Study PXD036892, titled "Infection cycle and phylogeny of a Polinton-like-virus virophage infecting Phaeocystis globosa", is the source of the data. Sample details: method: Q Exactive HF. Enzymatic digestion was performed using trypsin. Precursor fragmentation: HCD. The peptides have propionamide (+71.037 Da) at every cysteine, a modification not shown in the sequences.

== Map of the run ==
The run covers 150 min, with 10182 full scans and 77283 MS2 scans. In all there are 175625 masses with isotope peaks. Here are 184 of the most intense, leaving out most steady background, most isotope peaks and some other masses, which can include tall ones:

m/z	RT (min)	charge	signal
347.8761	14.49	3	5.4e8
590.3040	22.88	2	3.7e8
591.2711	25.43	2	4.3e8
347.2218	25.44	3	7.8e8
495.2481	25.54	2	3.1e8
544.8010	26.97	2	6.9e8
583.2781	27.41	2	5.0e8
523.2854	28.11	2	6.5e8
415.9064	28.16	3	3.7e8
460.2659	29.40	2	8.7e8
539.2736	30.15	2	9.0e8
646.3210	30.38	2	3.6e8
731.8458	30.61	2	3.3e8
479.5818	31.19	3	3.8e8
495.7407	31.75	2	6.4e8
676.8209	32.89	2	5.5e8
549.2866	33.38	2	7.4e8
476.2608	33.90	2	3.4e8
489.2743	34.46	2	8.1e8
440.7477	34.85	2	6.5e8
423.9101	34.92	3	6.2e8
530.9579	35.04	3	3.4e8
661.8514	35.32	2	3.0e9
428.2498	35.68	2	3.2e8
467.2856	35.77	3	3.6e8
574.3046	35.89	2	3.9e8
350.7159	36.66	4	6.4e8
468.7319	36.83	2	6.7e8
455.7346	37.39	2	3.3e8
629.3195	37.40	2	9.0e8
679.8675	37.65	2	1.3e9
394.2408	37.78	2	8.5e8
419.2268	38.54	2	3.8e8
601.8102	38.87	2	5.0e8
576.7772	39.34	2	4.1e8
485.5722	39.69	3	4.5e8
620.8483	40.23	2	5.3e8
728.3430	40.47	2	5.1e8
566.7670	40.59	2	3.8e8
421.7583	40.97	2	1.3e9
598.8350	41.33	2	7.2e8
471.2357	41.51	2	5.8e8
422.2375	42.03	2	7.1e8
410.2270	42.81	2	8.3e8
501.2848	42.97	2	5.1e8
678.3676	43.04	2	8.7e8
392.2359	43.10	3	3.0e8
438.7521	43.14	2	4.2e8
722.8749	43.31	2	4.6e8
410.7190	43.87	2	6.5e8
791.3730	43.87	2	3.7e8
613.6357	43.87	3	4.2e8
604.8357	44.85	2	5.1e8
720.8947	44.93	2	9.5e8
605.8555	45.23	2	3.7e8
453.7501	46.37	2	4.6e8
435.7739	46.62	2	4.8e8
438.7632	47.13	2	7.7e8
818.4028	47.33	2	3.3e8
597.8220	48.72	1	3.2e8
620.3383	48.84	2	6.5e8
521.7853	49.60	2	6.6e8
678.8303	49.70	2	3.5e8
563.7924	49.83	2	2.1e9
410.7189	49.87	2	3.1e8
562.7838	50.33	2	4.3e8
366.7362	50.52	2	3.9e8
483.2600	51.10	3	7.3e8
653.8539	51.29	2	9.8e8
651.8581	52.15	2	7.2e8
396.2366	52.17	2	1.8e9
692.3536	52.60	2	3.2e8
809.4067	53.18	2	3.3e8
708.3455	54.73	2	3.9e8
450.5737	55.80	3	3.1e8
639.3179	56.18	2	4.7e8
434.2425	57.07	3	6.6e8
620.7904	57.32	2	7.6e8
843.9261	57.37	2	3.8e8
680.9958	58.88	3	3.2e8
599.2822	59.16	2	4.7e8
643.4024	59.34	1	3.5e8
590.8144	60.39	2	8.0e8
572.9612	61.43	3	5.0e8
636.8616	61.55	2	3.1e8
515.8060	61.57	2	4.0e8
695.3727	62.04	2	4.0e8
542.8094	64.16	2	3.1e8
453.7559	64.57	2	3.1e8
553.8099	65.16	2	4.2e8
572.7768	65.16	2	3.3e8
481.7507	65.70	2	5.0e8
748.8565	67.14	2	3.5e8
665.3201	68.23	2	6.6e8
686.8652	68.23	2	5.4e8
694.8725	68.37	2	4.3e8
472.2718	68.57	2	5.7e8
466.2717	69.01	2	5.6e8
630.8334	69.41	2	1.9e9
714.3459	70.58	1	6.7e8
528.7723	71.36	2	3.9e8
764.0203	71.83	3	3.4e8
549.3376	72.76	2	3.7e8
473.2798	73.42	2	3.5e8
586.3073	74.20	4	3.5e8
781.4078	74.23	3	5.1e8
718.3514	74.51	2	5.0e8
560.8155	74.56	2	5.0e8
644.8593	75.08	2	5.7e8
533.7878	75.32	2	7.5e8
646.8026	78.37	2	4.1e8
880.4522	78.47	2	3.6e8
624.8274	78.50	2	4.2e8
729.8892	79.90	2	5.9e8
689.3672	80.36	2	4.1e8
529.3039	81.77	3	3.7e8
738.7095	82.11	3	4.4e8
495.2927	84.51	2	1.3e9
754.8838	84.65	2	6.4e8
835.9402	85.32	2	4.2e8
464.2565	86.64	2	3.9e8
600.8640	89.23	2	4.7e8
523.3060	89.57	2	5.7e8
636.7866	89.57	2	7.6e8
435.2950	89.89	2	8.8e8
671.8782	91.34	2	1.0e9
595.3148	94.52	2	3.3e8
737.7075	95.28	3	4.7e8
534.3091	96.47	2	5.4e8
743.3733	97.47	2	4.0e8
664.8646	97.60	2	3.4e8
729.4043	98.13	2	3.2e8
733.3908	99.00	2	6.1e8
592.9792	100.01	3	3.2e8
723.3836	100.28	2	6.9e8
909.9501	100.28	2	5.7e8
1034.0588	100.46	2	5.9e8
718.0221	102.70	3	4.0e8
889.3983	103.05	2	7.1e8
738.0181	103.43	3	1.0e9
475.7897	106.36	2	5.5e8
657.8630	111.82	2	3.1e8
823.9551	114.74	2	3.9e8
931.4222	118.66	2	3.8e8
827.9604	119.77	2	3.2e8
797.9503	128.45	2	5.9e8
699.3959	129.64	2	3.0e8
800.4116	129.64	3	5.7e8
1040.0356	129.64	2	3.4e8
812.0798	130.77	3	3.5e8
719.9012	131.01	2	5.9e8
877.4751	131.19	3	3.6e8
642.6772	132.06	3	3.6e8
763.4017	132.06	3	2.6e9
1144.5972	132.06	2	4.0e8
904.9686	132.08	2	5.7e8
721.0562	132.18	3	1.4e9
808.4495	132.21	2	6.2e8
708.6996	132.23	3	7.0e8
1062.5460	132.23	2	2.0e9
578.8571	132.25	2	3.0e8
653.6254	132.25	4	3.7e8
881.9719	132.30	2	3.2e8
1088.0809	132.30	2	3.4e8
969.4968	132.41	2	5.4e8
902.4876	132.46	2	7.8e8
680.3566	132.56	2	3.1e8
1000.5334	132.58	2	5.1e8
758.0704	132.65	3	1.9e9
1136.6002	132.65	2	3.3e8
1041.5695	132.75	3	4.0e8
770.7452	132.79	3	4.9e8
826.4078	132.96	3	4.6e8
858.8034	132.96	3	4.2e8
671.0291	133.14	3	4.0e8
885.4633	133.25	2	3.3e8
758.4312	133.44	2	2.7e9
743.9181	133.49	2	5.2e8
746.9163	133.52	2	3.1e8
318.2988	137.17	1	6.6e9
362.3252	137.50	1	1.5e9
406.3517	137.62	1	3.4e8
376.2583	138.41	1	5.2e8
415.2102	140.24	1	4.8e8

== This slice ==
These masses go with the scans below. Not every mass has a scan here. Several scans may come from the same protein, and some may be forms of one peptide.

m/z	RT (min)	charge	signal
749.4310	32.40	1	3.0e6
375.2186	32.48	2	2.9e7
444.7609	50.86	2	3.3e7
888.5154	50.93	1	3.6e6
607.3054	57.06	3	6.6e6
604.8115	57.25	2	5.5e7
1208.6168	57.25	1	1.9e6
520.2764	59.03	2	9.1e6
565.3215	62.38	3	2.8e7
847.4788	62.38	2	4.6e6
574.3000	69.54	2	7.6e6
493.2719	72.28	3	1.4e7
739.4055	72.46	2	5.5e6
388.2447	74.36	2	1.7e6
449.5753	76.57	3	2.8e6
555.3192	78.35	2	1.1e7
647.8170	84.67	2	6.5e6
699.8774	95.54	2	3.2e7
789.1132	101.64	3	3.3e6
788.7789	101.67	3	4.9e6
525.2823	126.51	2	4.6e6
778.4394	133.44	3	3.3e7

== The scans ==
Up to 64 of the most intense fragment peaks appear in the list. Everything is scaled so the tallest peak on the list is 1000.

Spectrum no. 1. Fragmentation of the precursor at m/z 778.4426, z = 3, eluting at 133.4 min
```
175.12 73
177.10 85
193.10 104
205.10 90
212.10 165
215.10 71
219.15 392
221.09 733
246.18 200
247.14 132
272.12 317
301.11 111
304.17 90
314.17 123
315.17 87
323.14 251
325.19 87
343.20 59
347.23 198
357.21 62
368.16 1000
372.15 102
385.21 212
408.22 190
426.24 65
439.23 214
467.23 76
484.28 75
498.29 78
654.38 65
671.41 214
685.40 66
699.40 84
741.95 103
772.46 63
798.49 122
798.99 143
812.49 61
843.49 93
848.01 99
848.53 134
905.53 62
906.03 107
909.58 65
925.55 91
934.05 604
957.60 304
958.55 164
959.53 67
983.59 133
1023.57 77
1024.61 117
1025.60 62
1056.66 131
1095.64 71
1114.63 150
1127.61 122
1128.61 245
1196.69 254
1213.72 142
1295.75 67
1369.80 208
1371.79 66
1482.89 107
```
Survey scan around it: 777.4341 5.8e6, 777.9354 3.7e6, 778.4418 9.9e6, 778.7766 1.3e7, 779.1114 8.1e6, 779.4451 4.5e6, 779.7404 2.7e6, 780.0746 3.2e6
Peak identities: none
Match: no reliable match

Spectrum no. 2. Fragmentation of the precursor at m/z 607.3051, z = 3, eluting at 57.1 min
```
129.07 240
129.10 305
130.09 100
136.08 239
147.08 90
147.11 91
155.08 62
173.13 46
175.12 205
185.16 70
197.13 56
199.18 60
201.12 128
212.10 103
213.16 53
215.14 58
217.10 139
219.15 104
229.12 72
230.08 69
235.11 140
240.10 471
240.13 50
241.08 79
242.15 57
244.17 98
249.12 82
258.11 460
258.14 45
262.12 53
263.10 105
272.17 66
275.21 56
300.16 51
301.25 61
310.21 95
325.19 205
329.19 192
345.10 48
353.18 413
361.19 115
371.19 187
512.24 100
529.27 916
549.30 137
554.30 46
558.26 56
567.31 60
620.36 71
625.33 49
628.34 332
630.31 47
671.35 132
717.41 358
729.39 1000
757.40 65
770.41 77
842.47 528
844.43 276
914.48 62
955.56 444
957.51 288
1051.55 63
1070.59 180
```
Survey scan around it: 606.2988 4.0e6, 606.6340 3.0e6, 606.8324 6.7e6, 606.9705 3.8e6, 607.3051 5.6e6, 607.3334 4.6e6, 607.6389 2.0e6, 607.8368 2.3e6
Peak identities: y1+ +R 175.12; y2+ +P 272.17; y6+ 757.40; y7+ +S 844.43; y8+ +I 957.51; y9+ +I 1070.59; b2+ +FD 263.10; a2+ 235.11
Match: FDDNASVIISKENNPR as its M+1 isotope
Chance of being right: 0.90
Could also be: -
Source protein: Ribosomal protein L14 (rpl14, G9FI72, Phaeocystis antarctica)

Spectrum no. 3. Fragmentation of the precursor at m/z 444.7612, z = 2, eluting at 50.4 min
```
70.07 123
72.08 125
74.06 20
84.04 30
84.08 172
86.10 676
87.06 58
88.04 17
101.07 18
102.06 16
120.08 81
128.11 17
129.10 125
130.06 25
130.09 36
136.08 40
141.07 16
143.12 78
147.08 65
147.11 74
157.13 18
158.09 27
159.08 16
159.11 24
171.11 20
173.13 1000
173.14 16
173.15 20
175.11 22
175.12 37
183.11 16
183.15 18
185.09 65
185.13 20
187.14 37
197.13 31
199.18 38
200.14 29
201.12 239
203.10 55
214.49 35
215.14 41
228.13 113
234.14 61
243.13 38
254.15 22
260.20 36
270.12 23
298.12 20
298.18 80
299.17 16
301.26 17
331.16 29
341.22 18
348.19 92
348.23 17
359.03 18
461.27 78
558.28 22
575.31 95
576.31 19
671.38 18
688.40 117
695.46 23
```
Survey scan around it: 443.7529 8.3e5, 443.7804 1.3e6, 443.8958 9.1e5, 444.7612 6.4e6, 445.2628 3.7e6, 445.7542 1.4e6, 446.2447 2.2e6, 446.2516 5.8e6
Peak identities: y1+ +K 147.11; y2+ +S 234.14; y3+ +N 348.19; y4+ +L 461.27; y5+ +N 575.31; y6+ +L 688.40; b2+ +SL 201.12; y1-H2O+ 129.10; y1-NH3+ 130.09; y3-NH3+ 331.16; y5-NH3+ 558.28; y6-NH3+ 671.38; b2-H2O+ 183.11; a2+ 173.13; internal LN-CO 200.14; internal LN 228.13; internal LLN 341.22; immonium K-NH3 84.08; immonium L/I 86.10; immonium N 87.06
Match: SLLNLNSK
Chance of being right: 0.99
Could also be: -
Source protein: Ribosomal protein S10 (rps10, G9FI87, Phaeocystis antarctica)

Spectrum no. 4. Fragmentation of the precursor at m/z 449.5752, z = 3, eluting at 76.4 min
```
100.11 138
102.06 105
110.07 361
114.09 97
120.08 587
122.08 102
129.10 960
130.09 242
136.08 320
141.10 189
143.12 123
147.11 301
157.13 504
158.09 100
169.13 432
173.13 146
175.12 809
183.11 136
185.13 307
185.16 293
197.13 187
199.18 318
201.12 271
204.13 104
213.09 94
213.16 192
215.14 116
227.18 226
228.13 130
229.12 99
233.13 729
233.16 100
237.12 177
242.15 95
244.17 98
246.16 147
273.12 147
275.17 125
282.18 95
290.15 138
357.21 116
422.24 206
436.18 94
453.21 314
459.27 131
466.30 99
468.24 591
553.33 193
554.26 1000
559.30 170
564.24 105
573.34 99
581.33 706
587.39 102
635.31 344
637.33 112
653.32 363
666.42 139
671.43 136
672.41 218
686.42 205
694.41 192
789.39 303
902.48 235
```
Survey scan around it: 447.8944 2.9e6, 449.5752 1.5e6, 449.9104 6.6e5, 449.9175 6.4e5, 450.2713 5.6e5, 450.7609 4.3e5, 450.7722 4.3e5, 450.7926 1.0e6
Peak identities: y1+ +K 147.11; y2+ +G 204.13; y3+ +A 275.17; y4+ +F 422.24; y5+ +H 559.30; y7+ +TE 789.39; y8+ +L 902.48; y1-H2O+ 129.10; y1-NH3+ 130.09; b2-CH4SO+ 197.13; a2+ 233.13; immonium E 102.06; immonium H 110.07; immonium F 120.08
Match: M[+15.9949]IAILTEHFAGK
Chance of being right: 0.99
Could also be: -
Source protein: threonine--tRNA ligase (PANT1444_LOCUS21750, A0A7S0I657, Phaeocystis antarctica)

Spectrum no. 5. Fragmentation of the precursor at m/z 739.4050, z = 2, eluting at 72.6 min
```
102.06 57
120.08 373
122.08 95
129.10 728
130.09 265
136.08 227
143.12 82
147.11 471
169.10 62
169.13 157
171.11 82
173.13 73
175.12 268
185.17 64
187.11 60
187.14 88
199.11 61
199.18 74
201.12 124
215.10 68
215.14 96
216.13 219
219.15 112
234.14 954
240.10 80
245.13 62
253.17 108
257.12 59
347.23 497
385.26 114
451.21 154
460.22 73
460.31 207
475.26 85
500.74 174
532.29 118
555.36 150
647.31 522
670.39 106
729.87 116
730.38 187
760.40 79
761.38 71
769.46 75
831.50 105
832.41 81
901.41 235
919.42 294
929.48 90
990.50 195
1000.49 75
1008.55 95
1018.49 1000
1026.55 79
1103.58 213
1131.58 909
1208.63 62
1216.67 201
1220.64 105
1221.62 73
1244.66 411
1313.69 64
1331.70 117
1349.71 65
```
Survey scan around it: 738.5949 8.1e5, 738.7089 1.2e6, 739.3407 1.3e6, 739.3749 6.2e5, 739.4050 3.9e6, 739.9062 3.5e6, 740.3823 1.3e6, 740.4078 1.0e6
Peak identities: y1+ +K 147.11; y2+ +S 234.14; y3+ +I 347.23; y4+ +I 460.31; y8+ 831.50; y11+ +FDD 1208.63; b4+ 532.29; b5+ +D 647.31; b7+ +NA 832.41; b8+ +S 919.42; b8++ 460.22; b9+ +V 1018.49; b10+ +I 1131.58; b11+ +I 1244.66; b12+ +S 1331.70; y1-H2O+ 129.10; y1-NH3+ 130.09; y2-H2O+ 216.13; y9-NH3+ 929.48; b2-NH3+ 253.17; b8-H2O+ 901.41; b8-H2O++ 451.21; b9-H2O+ 1000.49; b9-H2O++ 500.74; b12-H2O+ 1313.69; a9+ 990.50; a10+ 1103.58; a11+ 1216.67; internal SV-H2O 169.10; internal IS-CO 173.13; internal SV 187.11; internal IS 201.12; immonium F 120.08
Match: LRFDDNASVIISK
Chance of being right: 0.99
Could also be: -
Source protein: Ribosomal protein L14 (rpl14, G9FI72, Phaeocystis antarctica)

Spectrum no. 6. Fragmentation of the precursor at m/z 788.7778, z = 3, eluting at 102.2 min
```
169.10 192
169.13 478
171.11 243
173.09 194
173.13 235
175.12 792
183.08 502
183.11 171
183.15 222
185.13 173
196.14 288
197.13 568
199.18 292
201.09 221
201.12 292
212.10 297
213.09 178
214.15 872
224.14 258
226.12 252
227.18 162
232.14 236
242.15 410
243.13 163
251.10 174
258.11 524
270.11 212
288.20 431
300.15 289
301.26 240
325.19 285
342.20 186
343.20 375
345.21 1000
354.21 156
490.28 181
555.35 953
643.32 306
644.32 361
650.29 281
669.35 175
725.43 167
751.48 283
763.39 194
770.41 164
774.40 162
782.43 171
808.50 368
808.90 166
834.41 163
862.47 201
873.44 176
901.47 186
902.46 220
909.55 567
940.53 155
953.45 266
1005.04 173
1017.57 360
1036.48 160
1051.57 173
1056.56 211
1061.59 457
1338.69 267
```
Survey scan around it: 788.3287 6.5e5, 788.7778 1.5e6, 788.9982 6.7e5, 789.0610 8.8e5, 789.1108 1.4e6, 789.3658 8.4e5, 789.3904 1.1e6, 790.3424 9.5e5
Peak identities: y3+ +PTK 345.21; y5+ +PL 555.35; y7+ +PV 751.48; y8+ +G 808.50; y9+ +T 909.55; y18++ 940.53; y19++ +E 1005.04; y20++ +I 1061.59; b2+ +QI 242.15; b2-H2O+ 224.14; b9-NH3+ 1051.57; b12-NH3+ 1338.69; b12-H2O++ 669.35; a2+ 214.15; p-H2O+++ 782.43; internal LEG 300.15
Match: QIIESVRLEGTEVTGPVPLPTK as its M+1 isotope
Chance of being right: 0.90
Could also be: -
Source protein: Ribosomal protein S10 (rps10, G9FI87, Phaeocystis antarctica)

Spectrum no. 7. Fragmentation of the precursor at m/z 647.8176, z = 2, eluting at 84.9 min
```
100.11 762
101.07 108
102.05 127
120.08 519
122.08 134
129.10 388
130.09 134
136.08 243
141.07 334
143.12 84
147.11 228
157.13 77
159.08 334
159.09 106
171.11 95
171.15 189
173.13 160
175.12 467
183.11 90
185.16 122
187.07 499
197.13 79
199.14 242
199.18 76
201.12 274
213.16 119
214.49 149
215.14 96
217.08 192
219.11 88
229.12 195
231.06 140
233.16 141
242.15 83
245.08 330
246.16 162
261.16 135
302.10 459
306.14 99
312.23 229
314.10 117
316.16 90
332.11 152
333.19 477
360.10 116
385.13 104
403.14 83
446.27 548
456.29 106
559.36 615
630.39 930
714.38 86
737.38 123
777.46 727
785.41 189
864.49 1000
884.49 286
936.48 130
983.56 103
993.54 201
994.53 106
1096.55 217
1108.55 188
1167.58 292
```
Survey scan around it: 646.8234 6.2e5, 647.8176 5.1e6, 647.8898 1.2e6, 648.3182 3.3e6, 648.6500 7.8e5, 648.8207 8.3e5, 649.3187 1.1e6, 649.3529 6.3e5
Peak identities: y1+ +R 175.12; y2+ +A 246.16; y3+ +S 333.19; y4+ +L 446.27; y5+ +L 559.36; y6+ +A 630.39; y7+ +F 777.46; y8+ +S 864.49; y9+ +E 993.54; b2+ +AD 187.07; b3+ +D 302.10; y3-NH3+ 316.16; a2+ 159.08; internal LS-CO 173.13; internal LS-H2O 183.11; internal LS 201.12; internal ES 217.08; internal FA 219.11; internal DD 231.06; internal DE 245.08; internal SFA 306.14; internal DES-H2O 314.10; internal DES 332.11; internal DDE 360.10; immonium E 102.05; immonium F 120.08
Match: ADDESFALLSAR
Chance of being right: 0.99
Could also be: -
Source protein: glutamate-5-semialdehyde dehydrogenase (PANT1444_LOCUS20905, A0A7S0I574, Phaeocystis antarctica)

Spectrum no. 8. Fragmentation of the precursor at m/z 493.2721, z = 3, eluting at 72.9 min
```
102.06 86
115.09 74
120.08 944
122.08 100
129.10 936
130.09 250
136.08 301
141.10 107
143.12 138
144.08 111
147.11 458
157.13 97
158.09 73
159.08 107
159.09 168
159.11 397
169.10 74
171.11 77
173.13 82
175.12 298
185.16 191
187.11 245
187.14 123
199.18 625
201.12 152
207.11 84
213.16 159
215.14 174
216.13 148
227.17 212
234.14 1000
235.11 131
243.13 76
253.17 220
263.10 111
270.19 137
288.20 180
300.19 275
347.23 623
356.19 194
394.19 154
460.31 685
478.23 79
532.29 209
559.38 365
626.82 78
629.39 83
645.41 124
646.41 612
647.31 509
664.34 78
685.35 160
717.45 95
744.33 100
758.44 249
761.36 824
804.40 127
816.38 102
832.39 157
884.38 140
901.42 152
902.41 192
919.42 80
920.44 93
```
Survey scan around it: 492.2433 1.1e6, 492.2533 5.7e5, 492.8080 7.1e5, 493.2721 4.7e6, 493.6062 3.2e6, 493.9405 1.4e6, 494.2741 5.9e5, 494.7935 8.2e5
The same neutral mass as scan 5, in a different charge state and at about the same time. Shared peaks include that scan's b4+, b5+, b7+, b8+, y1+, y2+, y3+ and y4+.
Peak identities: y1+ +K 147.11; y2+ +S 234.14; y3+ +I 347.23; y4+ +I 460.31; y5+ +V 559.38; y6+ +S 646.41; y7+ +A 717.45; b2+ +LR 270.19; b4+ +FD 532.29; b5+ +D 647.31; b6+ +N 761.36; b7+ +A 832.39; b8+ +S 919.42; y1-H2O+ 129.10; y1-NH3+ 130.09; y2-H2O+ 216.13; y6-NH3+ 629.39; b2-NH3+ 253.17; b6-NH3+ 744.33; b8-H2O+ 901.42; b8-NH3+ 902.41; a7+ 804.40; internal AS 159.08; internal SV-CO 159.11; internal SV-H2O 169.10; internal IS-CO 173.13; internal VI-CO 185.16; internal SV 187.11; internal II-CO 199.18; internal IS 201.12; internal VI 213.16; internal II 227.17; internal FD-CO 235.11; internal FD 263.10; internal SVI 300.19; immonium F 120.08
Match: LRFDDNASVIISK
Chance of being right: 0.99
Could also be: -
Source protein: Ribosomal protein L14 (rpl14, G9FI72, Phaeocystis antarctica)

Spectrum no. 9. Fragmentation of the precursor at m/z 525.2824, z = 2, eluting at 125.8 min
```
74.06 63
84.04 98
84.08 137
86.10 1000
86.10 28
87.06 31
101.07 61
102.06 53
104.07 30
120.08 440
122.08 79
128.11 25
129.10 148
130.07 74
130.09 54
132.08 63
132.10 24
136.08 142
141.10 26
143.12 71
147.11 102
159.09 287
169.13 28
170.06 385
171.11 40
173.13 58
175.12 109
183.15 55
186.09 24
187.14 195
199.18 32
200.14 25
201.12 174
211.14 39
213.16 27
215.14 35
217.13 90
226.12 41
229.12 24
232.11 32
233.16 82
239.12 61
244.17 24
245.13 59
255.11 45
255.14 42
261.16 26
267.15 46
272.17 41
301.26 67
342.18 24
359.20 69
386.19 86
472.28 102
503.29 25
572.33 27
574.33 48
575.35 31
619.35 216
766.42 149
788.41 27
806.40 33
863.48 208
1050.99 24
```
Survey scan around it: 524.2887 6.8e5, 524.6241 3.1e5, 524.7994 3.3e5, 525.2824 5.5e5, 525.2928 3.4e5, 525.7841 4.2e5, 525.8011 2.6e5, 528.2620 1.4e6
Peak identities: y1+ +R 175.12; y2+ +P 272.17; y3+ +S 359.20; y4+ +L 472.28; y5+ +F 619.35; y6+ +F 766.42; y7+ +P 863.48; y2-NH3+ 255.14; y3-NH3+ 342.18; internal LS-CO 173.13; internal LS 201.12; internal PF-CO 217.13; internal FL-CO 233.16; internal PF 245.13; internal FL 261.16; immonium L/I 86.10; immonium F 120.08; immonium W 159.09
Match: WPFFLSPR
Chance of being right: 0.99
Could also be: -
Source protein: threonine--tRNA ligase (PANT1444_LOCUS21750, A0A7S0I657, Phaeocystis antarctica)

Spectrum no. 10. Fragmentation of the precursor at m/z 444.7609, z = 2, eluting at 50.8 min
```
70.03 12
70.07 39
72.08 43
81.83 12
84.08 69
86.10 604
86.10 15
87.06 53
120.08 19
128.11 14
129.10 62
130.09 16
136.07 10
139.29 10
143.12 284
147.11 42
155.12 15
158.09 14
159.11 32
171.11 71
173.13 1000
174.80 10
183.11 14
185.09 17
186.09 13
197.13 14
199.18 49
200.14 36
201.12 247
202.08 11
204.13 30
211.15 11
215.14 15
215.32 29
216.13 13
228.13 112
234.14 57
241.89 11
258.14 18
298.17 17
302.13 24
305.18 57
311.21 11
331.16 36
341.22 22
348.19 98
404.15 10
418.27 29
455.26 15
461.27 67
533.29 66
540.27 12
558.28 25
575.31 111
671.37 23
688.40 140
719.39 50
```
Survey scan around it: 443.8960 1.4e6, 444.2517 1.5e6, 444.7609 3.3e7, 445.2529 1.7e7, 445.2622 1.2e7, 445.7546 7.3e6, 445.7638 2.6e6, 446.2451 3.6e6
Same precursor as scan 3 and at about the same time. Recurring here: that scan's b2+, y1+, y2+, y3+, y4+, y5+ and y6+.
Peak identities: y1+ +K 147.11; y2+ +S 234.14; y3+ +N 348.19; y4+ +L 461.27; y5+ +N 575.31; y6+ +L 688.40; b2+ +SL 201.12; y1-H2O+ 129.10; y1-NH3+ 130.09; y2-H2O+ 216.13; y3-NH3+ 331.16; y5-NH3+ 558.28; y6-NH3+ 671.37; b2-H2O+ 183.11; a2+ 173.13; internal LN-CO 200.14; internal NS 202.08; internal LN 228.13; internal LLN 341.22; immonium K-NH3 84.08; immonium L/I 86.10; immonium N 87.06
Match: SLLNLNSK
Chance of being right: 0.99
Could also be: -
Source protein: Ribosomal protein S10 (rps10, G9FI87, Phaeocystis antarctica)

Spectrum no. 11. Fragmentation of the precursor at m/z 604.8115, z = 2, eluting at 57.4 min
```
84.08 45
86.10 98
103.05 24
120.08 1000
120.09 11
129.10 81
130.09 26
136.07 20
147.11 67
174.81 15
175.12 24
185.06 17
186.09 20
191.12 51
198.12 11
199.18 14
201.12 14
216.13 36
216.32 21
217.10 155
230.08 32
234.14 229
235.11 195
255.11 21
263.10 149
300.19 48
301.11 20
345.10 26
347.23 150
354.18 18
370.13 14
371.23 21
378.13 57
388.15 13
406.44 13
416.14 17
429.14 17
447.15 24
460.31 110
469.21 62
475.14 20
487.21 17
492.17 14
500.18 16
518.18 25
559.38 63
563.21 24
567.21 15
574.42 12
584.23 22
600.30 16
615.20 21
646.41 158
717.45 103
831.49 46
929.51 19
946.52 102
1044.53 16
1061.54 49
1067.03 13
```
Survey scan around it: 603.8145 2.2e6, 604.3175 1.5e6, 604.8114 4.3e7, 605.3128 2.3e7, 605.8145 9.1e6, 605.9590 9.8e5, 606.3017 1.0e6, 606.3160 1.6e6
Relative to scan 8, the neutral mass is about 269.19 Da lighter. Recurring here: that scan's y1+, y2+, y3+, y4+, y5+, y6+ and y7+. Shifted by that mass: that scan's b4+ to 263.10 (b2+ here), b5+ to 378.13 (b3+ here), b6+ to 492.17 (b4+ here), b7+ to 563.21 (b5+ here).
Peak identities: y1+ +K 147.11; y2+ +S 234.14; y3+ +I 347.23; y4+ +I 460.31; y5+ +V 559.38; y6+ +S 646.41; y7+ +A 717.45; y8+ +N 831.49; y9+ +D 946.52; y10+ +D 1061.54; b2+ +FD 263.10; b3+ +D 378.13; b4+ +N 492.17; b5+ +A 563.21; y1-H2O+ 129.10; y1-NH3+ 130.09; y2-H2O+ 216.13; b4-NH3+ 475.14; a2+ 235.11; internal NA 186.09; internal IS 201.12; internal DN 230.08; internal SVI 300.19; internal DNA 301.11; internal DDN 345.10; internal ASVI 371.23; internal DNAS 388.15; internal DDNA 416.14; immonium K-NH3 84.08; immonium L/I 86.10; immonium F 120.08
Match: FDDNASVIISK
Chance of being right: 0.99
Could also be: -
Source protein: Ribosomal protein L14 (rpl14, G9FI72, Phaeocystis antarctica)

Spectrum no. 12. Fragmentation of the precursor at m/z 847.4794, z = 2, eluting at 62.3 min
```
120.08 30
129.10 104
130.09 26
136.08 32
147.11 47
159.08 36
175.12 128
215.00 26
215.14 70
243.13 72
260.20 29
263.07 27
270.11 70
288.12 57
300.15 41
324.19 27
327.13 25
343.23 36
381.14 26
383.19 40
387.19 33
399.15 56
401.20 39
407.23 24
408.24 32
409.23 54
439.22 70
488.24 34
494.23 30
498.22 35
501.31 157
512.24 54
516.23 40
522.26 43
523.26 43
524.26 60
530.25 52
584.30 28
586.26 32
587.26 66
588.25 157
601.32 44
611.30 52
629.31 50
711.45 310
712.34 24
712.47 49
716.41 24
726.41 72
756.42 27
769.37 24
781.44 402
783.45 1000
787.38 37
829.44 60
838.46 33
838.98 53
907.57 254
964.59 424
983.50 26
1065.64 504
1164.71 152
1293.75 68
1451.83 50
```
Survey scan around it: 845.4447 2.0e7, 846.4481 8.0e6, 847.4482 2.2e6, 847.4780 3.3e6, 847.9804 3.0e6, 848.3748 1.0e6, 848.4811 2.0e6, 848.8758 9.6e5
Peak identities: y1+ +R 175.12; y4+ +PTK 501.31; y6+ +PL 711.45; y8+ +PV 907.57; y9+ +G 964.59; y10+ +T 1065.64; y11+ +V 1164.71; y12+ +E 1293.75; y14+ +GT 1451.83; y14++ 726.41; b2+ +LE 243.13; b3+ +G 300.15; b4+ +T 401.20; b5+ +E 530.25; b6+ +V 629.31; b8+ +TG 787.38; b10+ +PV 983.50; b4-H2O+ 383.19; b5-H2O+ 512.24; b6-H2O+ 611.30; b7-H2O+ 712.34; b8-H2O+ 769.37; a2+ 215.14; a6+ 601.32; internal GT 159.08; internal EGT-H2O 270.11; internal EGT 288.12; internal GTEV 387.19
Match: LEGTEVTGPVPLPTKR
Chance of being right: 0.99
Could also be: -
Source protein: Ribosomal protein S10 (rps10, G9FI87, Phaeocystis antarctica)

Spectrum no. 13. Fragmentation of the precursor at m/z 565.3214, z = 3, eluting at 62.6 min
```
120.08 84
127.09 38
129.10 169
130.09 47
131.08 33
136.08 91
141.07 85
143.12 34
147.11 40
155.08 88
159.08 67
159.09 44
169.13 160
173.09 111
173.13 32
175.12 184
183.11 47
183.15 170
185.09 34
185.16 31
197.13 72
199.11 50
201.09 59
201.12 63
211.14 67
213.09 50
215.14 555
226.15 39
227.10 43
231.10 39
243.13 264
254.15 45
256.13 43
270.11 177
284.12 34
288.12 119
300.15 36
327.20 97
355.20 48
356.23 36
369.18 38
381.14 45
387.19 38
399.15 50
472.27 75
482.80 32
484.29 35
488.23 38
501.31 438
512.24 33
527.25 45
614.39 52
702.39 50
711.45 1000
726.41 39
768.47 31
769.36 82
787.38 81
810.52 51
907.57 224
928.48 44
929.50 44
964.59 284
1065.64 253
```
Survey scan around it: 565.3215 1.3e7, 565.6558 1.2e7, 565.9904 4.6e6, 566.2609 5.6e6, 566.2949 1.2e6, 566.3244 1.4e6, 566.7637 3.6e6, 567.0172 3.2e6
Same neutral mass as scan 12, in a different charge state and at about the same time. Recurring here: that scan's b8+, y1+, y4+, y6+, y8+, y9+, y10+ and y14++.
Peak identities: y1+ +R 175.12; y4+ +PTK 501.31; y5+ +L 614.39; y6+ +P 711.45; y6++ 356.23; y7+ +V 810.52; y8+ +P 907.57; y9+ +G 964.59; y9++ 482.80; y10+ +T 1065.64; y14++ 726.41; b2+ +LE 243.13; b3+ +G 300.15; b8+ 787.38; y4-NH3+ 484.29; b5-H2O+ 512.24; b8-H2O+ 769.36; a2+ 215.14; internal GP-CO 127.09; internal GT-CO 131.08; internal GT-H2O 141.07; internal GP 155.08; internal GT 159.08; internal PV-CO 169.13; internal VT-CO 173.13; internal VT-H2O 183.11; internal PL-CO 183.15; internal PV 197.13; internal PT 199.11; internal VT 201.12; internal PL 211.14; internal TE-H2O 213.09; internal TE 231.10; internal GPV 254.15; internal TGP 256.13; internal EGT-H2O 270.11; internal EGT 288.12; internal PTK 327.20; internal VTGP 355.20; internal GTEV 387.19
Match: LEGTEVTGPVPLPTKR
Chance of being right: 0.99
Could also be: -
Source protein: Ribosomal protein S10 (rps10, G9FI87, Phaeocystis antarctica)

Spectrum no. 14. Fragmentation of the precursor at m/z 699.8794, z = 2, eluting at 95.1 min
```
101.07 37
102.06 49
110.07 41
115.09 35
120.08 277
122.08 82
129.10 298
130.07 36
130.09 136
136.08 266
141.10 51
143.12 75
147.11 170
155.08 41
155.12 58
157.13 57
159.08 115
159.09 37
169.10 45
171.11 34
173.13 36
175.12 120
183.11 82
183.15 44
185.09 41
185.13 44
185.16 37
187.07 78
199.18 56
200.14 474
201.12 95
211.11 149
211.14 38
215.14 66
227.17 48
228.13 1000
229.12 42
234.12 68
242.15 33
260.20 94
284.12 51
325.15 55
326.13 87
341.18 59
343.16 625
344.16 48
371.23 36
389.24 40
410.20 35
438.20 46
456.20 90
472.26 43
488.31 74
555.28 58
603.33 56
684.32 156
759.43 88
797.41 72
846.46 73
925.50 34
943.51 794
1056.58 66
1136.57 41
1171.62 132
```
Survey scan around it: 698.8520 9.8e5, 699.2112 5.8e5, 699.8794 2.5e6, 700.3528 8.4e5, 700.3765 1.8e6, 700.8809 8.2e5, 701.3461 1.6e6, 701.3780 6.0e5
Peak identities: y1+ +K 147.11; y2+ +I 260.20; y3+ +E 389.24; y4+ +V 488.31; y5+ +D 603.33; y8+ +SGV 846.46; y9+ +P 943.51; y9++ 472.26; y10+ +I 1056.58; y11+ +D 1171.62; b2+ +NL 228.13; b3+ +D 343.16; y1-H2O+ 129.10; y1-NH3+ 130.09; y3-H2O+ 371.23; y9-H2O+ 925.50; b2-NH3+ 211.11; b3-H2O+ 325.15; b3-NH3+ 326.13; a2+ 200.14; internal IP-CO 183.15; internal PS 185.09; internal LD-CO 201.12; internal IP 211.14; internal LD 229.12; internal PSGV 341.18; internal PSGVDV 555.28; immonium E 102.06
Match: NLDIPSGVDVEIK
Chance of being right: 0.99
Could also be: -
Source protein: Ribosomal protein S10 (rps10, G9FI87, Phaeocystis antarctica)

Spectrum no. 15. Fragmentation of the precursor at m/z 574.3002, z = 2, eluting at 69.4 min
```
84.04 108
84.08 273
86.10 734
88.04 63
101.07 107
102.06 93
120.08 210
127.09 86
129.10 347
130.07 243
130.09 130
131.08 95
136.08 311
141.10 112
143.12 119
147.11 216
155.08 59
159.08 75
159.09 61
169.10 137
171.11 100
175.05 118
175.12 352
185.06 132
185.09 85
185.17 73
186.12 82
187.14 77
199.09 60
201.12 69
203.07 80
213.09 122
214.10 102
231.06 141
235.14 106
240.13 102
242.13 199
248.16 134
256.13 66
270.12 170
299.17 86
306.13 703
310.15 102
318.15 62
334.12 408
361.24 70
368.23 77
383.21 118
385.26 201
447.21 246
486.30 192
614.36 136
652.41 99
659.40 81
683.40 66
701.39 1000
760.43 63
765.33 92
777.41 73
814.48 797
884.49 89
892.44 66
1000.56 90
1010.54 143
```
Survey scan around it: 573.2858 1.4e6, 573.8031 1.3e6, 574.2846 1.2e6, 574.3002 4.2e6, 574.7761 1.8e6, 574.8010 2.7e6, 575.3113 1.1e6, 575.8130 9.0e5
Peak identities: y1+ +R 175.12; y3+ +PL 385.26; y4+ +T 486.30; y5+ +Q 614.36; y6+ +S 701.39; y7+ +L 814.48; y8+ +W 1000.56; b2+ +M[+15.9949]W 334.12; b3+ +L 447.21; y3-NH3+ 368.23; y4-NH3++ 235.14; y5-NH3++ 299.17; b2-CH4SO+ 270.12; b3-CH4SO+ 383.21; a2+ 306.13; internal LS 201.12; immonium Q-NH3 84.04; immonium L/I 86.10; immonium Q 101.07; immonium W 159.09
Match: M[+15.9949]WLSQTPLR
Chance of being right: 0.99
Could also be: -
Source protein: SEC63 domain-containing protein (PANT1444_LOCUS15775, A0A7S0HT05, Phaeocystis antarctica)

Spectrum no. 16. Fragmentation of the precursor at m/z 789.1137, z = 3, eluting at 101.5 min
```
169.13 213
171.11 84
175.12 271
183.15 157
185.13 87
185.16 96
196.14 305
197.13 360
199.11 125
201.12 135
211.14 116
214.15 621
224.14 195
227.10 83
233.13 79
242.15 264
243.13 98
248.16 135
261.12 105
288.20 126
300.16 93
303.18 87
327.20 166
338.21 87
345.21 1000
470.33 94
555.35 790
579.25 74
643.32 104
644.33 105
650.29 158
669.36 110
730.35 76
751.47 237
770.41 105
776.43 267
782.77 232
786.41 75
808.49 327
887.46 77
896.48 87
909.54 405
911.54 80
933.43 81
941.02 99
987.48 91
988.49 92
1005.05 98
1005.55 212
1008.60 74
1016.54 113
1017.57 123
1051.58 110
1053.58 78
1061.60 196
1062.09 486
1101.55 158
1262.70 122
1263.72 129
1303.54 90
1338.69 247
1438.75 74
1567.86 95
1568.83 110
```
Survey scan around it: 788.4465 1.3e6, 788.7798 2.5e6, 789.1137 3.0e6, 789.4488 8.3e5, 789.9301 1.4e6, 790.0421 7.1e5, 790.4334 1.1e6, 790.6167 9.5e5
Peak identities: y2+ +TK 248.16; y3+ +P 345.21; y5+ +PL 555.35; y7+ +PV 751.47; y8+ +G 808.49; y9+ +T 909.54; y10+ +V 1008.60; y19++ 1005.05; y20++ +I 1061.60; b2+ +QI 242.15; y3-H2O+ 327.20; b2-H2O+ 224.14; b3-NH3+ 338.21; b9-NH3+ 1051.58; b12-NH3+ 1338.69; b12-H2O++ 669.36; b17-NH3++ 896.48; a2+ 214.15; p-NH3+++ 782.77; internal PV-CO 169.13; internal PT-CO 171.11; internal PL-CO 183.15; internal PV 197.13; internal PT 199.11; internal VT 201.12; internal PL 211.14; internal LEG 300.16; y19++ isotope 1005.55; y20++ isotope 1062.09
Match: QIIESVRLEGTEVTGPVPLPTK as its M+2 isotope
Chance of being right: 0.90
Could also be: -
Source protein: Ribosomal protein S10 (rps10, G9FI87, Phaeocystis antarctica)

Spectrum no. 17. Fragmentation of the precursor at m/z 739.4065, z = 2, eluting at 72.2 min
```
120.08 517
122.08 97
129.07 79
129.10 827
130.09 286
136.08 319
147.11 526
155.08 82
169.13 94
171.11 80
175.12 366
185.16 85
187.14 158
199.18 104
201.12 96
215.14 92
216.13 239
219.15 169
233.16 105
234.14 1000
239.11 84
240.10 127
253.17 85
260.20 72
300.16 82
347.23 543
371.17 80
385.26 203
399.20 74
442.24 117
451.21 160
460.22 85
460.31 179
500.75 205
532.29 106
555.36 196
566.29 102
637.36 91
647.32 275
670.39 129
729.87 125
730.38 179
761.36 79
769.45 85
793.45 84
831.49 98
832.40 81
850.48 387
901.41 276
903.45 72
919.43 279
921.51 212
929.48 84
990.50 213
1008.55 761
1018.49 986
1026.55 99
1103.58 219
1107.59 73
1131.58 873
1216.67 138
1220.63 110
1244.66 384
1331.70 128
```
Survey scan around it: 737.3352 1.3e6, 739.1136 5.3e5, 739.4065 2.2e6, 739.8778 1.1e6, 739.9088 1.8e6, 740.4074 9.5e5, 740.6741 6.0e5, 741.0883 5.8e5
The same precursor as scan 5 and at about the same time. Recurring here: scan 5's b10+, b11+, b12+, y1+, y2+, y3+, y4+ and y8+.
Peak identities: y1+ +K 147.11; y2+ +S 234.14; y3+ +I 347.23; y4+ +I 460.31; y8+ 831.49; b5+ 647.32; b6+ +N 761.36; b7+ +A 832.40; b8+ +S 919.43; b8++ 460.22; b9+ +V 1018.49; b10+ +I 1131.58; b10++ 566.29; b11+ +I 1244.66; b12+ +S 1331.70; y1-H2O+ 129.10; y1-NH3+ 130.09; y2-H2O+ 216.13; b2-NH3+ 253.17; b8-H2O+ 901.41; b8-H2O++ 451.21; b9-H2O++ 500.75; a9+ 990.50; a10+ 1103.58; a11+ 1216.67; internal IS 201.12; immonium F 120.08
Match: LRFDDNASVIISK
Chance of being right: 0.99
Could also be: -
Source protein: Ribosomal protein L14 (rpl14, G9FI72, Phaeocystis antarctica)

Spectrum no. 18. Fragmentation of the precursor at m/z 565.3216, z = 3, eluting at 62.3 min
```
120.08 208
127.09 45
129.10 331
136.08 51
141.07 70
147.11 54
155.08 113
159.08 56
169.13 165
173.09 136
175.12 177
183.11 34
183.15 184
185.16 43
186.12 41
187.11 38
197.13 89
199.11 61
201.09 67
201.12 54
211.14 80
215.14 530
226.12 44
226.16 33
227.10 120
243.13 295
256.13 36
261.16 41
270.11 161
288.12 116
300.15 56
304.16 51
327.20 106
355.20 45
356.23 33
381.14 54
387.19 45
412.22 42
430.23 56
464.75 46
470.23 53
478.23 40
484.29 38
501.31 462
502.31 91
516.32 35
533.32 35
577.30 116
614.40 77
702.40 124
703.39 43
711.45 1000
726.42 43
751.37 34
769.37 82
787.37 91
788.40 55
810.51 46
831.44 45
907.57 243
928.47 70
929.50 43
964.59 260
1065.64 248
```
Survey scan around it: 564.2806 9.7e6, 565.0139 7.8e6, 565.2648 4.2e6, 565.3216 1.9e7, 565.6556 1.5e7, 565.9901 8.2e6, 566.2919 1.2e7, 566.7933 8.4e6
Same precursor as scan 13 and at about the same time. Recurring here: scan 13's y5+, y6+, y6++, y7+, y8+, y9+, y10+ and y14++.
Peak identities: y1+ +R 175.12; y4+ +PTK 501.31; y5+ +L 614.40; y6+ +P 711.45; y6++ 356.23; y7+ +V 810.51; y8+ +P 907.57; y9+ +G 964.59; y10+ +T 1065.64; y10++ 533.32; y14++ 726.42; b2+ +LE 243.13; b3+ +G 300.15; b8+ 787.37; y4-NH3+ 484.29; b8-H2O+ 769.37; a2+ 215.14; internal GP-CO 127.09; internal GT-H2O 141.07; internal GP 155.08; internal GT 159.08; internal PV-CO 169.13; internal VT-H2O 183.11; internal PL-CO 183.15; internal PV 197.13; internal PT 199.11; internal VT 201.12; internal PL 211.14; internal TGP 256.13; internal EGT-H2O 270.11; internal EGT 288.12; internal PTK 327.20; internal VTGP 355.20; internal GTEV 387.19
Match: LEGTEVTGPVPLPTKR
Chance of being right: 0.99
Could also be: -
Source protein: Ribosomal protein S10 (rps10, G9FI87, Phaeocystis antarctica)

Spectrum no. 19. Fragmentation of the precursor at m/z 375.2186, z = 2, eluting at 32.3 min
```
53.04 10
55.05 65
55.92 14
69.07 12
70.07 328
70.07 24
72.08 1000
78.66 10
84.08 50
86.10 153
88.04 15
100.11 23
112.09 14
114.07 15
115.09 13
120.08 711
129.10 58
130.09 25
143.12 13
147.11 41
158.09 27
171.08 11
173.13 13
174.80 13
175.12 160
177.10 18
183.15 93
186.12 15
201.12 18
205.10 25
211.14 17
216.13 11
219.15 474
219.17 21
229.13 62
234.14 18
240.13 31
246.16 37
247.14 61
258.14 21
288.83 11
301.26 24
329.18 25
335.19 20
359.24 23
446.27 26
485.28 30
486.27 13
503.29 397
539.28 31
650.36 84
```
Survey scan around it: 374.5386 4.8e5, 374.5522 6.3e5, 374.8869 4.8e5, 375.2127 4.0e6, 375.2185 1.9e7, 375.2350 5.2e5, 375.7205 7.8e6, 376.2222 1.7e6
Peak identities: y1+ +R 175.12; y2+ +A 246.16; y3+ +I 359.24; y4+ +S 446.27; y5+ +G 503.29; y6+ +F 650.36; b2+ +VF 247.14; y1-NH3+ 158.09; y5-H2O+ 485.28; b2-H2O+ 229.13; b5-H2O+ 486.27; a2+ 219.15; internal SI-CO 173.13; internal FG-CO 177.10; internal SI 201.12; internal FG 205.10; internal GSI-H2O 240.13; internal GSI 258.14; internal GSIA 329.18; immonium V 72.08; immonium L/I 86.10; immonium R-NH3 112.09; immonium F 120.08
Match: VFGSIAR
Chance of being right: 0.99
Could also be: -
Source protein: Ribosomal protein L14 (rpl14, G9FI72, Phaeocystis antarctica)

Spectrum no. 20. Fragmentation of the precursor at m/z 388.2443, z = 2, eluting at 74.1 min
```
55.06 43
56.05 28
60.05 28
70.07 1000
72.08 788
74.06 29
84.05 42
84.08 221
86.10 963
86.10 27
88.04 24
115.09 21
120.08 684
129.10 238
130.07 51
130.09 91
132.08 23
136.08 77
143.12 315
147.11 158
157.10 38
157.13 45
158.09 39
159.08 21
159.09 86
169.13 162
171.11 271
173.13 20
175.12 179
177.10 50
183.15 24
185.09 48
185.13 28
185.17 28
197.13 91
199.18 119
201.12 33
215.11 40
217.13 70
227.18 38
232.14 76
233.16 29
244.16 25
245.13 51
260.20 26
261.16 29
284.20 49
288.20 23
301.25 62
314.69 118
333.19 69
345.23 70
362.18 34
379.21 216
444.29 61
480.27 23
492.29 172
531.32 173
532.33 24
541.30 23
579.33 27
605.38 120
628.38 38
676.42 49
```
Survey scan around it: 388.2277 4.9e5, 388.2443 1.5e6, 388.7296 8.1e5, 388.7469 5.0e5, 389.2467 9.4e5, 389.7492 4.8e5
Peak identities: y1+ +R 175.12; y2+ +G 232.14; y3+ +F 379.21; y4+ +L 492.29; y5+ +L 605.38; y6+ +A 676.42; b2+ +VA 171.11; b3+ +L 284.20; y1-NH3+ 158.09; y2-NH3+ 215.11; y3-NH3+ 362.18; a2+ 143.12; internal AL-CO 157.13; internal AL 185.13; internal LL-CO 199.18; internal LL 227.18; internal LF-CO 233.16; internal LF 261.16; immonium V 72.08; immonium L/I 86.10; immonium F 120.08
Match: VALLFGR
Chance of being right: 0.99
Could also be: -
Source protein: MPN domain-containing protein (PANT1444_LOCUS19728, A0A7S0I2N4, Phaeocystis antarctica)

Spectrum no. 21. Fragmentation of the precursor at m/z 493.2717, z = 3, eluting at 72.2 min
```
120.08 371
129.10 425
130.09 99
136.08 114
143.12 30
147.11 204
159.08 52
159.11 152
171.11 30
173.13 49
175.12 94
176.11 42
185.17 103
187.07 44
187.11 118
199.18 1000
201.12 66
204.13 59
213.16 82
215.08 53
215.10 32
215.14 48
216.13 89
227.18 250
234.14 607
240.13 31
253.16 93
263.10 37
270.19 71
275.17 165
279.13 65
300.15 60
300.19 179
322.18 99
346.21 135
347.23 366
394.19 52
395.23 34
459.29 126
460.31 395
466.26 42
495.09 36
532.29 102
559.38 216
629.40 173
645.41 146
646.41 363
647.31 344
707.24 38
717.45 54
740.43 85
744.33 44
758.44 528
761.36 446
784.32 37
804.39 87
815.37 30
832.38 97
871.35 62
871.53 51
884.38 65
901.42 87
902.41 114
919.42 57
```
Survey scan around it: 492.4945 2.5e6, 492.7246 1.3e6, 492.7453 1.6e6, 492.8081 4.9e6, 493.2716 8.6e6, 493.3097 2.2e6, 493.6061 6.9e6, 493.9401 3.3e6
Same precursor as scan 8. The peaks in common include scan 8's b8+, y1+, y2+, y3+, y4+, y5+, y6+ and y7+.
Peak identities: y1+ +K 147.11; y2+ +S 234.14; y3+ +I 347.23; y4+ +I 460.31; y5+ +V 559.38; y6+ +S 646.41; y7+ +A 717.45; b2+ +LR 270.19; b4+ +FD 532.29; b5+ +D 647.31; b6+ +N 761.36; b7+ +A 832.38; b8+ +S 919.42; y1-H2O+ 129.10; y1-NH3+ 130.09; y2-H2O+ 216.13; b2-NH3+ 253.16; b6-NH3+ 744.33; b7-NH3+ 815.37; b8-H2O+ 901.42; a7+ 804.39; internal AS 159.08; internal SV-CO 159.11; internal IS-CO 173.13; internal VI-CO 185.17; internal SV 187.11; internal II-CO 199.18; internal IS 201.12; internal VI 213.16; internal II 227.18; internal FD 263.10; internal SVI 300.19; immonium F 120.08
Match: LRFDDNASVIISK
Chance of being right: 0.99
Could also be: -
Source protein: Ribosomal protein L14 (rpl14, G9FI72, Phaeocystis antarctica)

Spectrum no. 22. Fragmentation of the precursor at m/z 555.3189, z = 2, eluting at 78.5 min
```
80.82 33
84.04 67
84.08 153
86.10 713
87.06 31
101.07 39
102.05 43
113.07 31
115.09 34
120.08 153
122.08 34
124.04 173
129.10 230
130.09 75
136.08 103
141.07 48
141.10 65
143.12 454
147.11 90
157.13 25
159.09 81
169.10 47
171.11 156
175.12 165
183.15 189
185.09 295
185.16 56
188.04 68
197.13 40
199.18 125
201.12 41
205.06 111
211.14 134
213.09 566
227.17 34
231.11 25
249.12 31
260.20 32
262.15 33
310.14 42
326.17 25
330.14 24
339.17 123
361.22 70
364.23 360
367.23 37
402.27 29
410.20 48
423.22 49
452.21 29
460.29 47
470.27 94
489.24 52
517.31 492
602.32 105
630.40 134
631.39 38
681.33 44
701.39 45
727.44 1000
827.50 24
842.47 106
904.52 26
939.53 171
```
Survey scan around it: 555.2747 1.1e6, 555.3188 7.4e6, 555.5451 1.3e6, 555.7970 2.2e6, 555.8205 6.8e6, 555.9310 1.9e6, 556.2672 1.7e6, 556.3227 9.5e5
Peak identities: y1+ +R 175.12; y2+ +S 262.15; y3+ +V 361.22; y4+ +V 460.29; y5+ +G 517.31; y6+ +L 630.40; y7+ +P 727.44; y7++ 364.23; y8+ +D 842.47; y9+ +P 939.53; y9++ 470.27; b2+ +AV 171.11; a2+ 143.12; internal PL-CO 183.15; internal PD-CO 185.09; internal VP 197.13; internal PL 211.14; internal PD 213.09; internal PDP 310.14; internal DPL 326.17; internal PLGV 367.23; internal PDPL 423.22; immonium L/I 86.10
Match: AVPDPLGVVSR
Chance of being right: 0.99
Could also be: -
Source protein: glutamate-5-semialdehyde dehydrogenase (PANT1444_LOCUS20905, A0A7S0I574, Phaeocystis antarctica)

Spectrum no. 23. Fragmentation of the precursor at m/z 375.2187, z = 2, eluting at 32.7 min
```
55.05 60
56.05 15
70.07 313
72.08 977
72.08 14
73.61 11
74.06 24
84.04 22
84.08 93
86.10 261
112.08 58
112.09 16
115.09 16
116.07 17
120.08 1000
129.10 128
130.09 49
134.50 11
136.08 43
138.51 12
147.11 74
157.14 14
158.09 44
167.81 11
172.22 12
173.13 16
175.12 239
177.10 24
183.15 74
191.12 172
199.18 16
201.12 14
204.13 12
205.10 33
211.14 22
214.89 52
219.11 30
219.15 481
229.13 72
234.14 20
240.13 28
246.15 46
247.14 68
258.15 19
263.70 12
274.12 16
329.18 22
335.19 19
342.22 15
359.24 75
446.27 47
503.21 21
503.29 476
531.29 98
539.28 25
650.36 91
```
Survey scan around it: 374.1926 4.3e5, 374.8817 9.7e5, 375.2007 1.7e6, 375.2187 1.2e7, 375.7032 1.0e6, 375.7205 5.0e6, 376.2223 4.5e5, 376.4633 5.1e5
Same precursor as scan 19 and at about the same time. The peaks in common include scan 19's b2+, y1+, y2+, y3+, y4+, y5+ and y6+.
Peak identities: y1+ +R 175.12; y2+ +A 246.15; y3+ +I 359.24; y4+ +S 446.27; y5+ +G 503.29; y6+ +F 650.36; b2+ +VF 247.14; y1-NH3+ 158.09; y3-NH3+ 342.22; b2-H2O+ 229.13; a2+ 219.15; internal SI-CO 173.13; internal FG-CO 177.10; internal SI 201.12; internal FG 205.10; internal GSI-H2O 240.13; internal GSI 258.15; internal GSIA 329.18; immonium V 72.08; immonium L/I 86.10; immonium R-NH3 112.09; immonium F 120.08
Match: VFGSIAR
Chance of being right: 0.99
Could also be: -
Source protein: Ribosomal protein L14 (rpl14, G9FI72, Phaeocystis antarctica)

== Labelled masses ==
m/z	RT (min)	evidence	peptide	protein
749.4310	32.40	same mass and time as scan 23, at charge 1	VFGSIAR	rpl14
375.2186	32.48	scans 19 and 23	VFGSIAR	rpl14
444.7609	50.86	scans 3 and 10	SLLNLNSK	rps10
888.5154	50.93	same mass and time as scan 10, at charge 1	SLLNLNSK	rps10
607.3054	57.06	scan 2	FDDNASVIISKENNPR as its M+1 isotope	rpl14
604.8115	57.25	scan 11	FDDNASVIISK	rpl14
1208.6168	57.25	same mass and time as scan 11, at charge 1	FDDNASVIISK	rpl14
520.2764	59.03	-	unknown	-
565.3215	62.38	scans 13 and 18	LEGTEVTGPVPLPTKR	rps10
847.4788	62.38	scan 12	LEGTEVTGPVPLPTKR	rps10
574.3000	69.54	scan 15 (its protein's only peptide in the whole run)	M[+15.9949]WLSQTPLR	SEC63 domain-containing protein (A0A7S0HT05) (rests on one peptide)
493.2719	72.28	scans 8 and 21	LRFDDNASVIISK	rpl14
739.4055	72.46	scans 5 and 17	LRFDDNASVIISK	rpl14
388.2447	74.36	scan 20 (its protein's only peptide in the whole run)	VALLFGR	MPN domain-containing protein (A0A7S0I2N4) (rests on one peptide)
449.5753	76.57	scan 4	M[+15.9949]IAILTEHFAGK	threonine--tRNA ligase (A0A7S0I657)
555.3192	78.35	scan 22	AVPDPLGVVSR	glutamate-5-semialdehyde dehydrogenase (A0A7S0I574)
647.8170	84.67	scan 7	ADDESFALLSAR	glutamate-5-semialdehyde dehydrogenase (A0A7S0I574)
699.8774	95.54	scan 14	NLDIPSGVDVEIK	rps10
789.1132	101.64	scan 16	QIIESVRLEGTEVTGPVPLPTK as its M+2 isotope	rps10
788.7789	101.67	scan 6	QIIESVRLEGTEVTGPVPLPTK as its M+1 isotope	rps10
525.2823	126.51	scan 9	WPFFLSPR	threonine--tRNA ligase (A0A7S0I657)
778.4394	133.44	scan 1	unknown	-

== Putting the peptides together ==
- Scans 2, 5, 8, 11, 17, 19, 21 and 23: 4 peptides of Ribosomal protein L14 (rpl14, G9FI72, Phaeocystis antarctica). These scans cover residues 76-93 and 97-103 of its 121 residues.
- Scans 3, 6, 10, 12, 13, 14, 16 and 18: 4 peptides of Ribosomal protein S10 (rps10, G9FI87, Phaeocystis antarctica). These scans cover residues 2-9, 29-51 and 94-106 of its 110 residues.
- Scans 4 and 9: 2 peptides of threonine--tRNA ligase (PANT1444_LOCUS21750, A0A7S0I657, Phaeocystis antarctica). These scans cover residues 224-243 of its 339 residues.
- Scans 7 and 22: 2 peptides of glutamate-5-semialdehyde dehydrogenase (PANT1444_LOCUS20905, A0A7S0I574, Phaeocystis antarctica). These scans cover residues 96-106 and 296-307 of its 482 residues.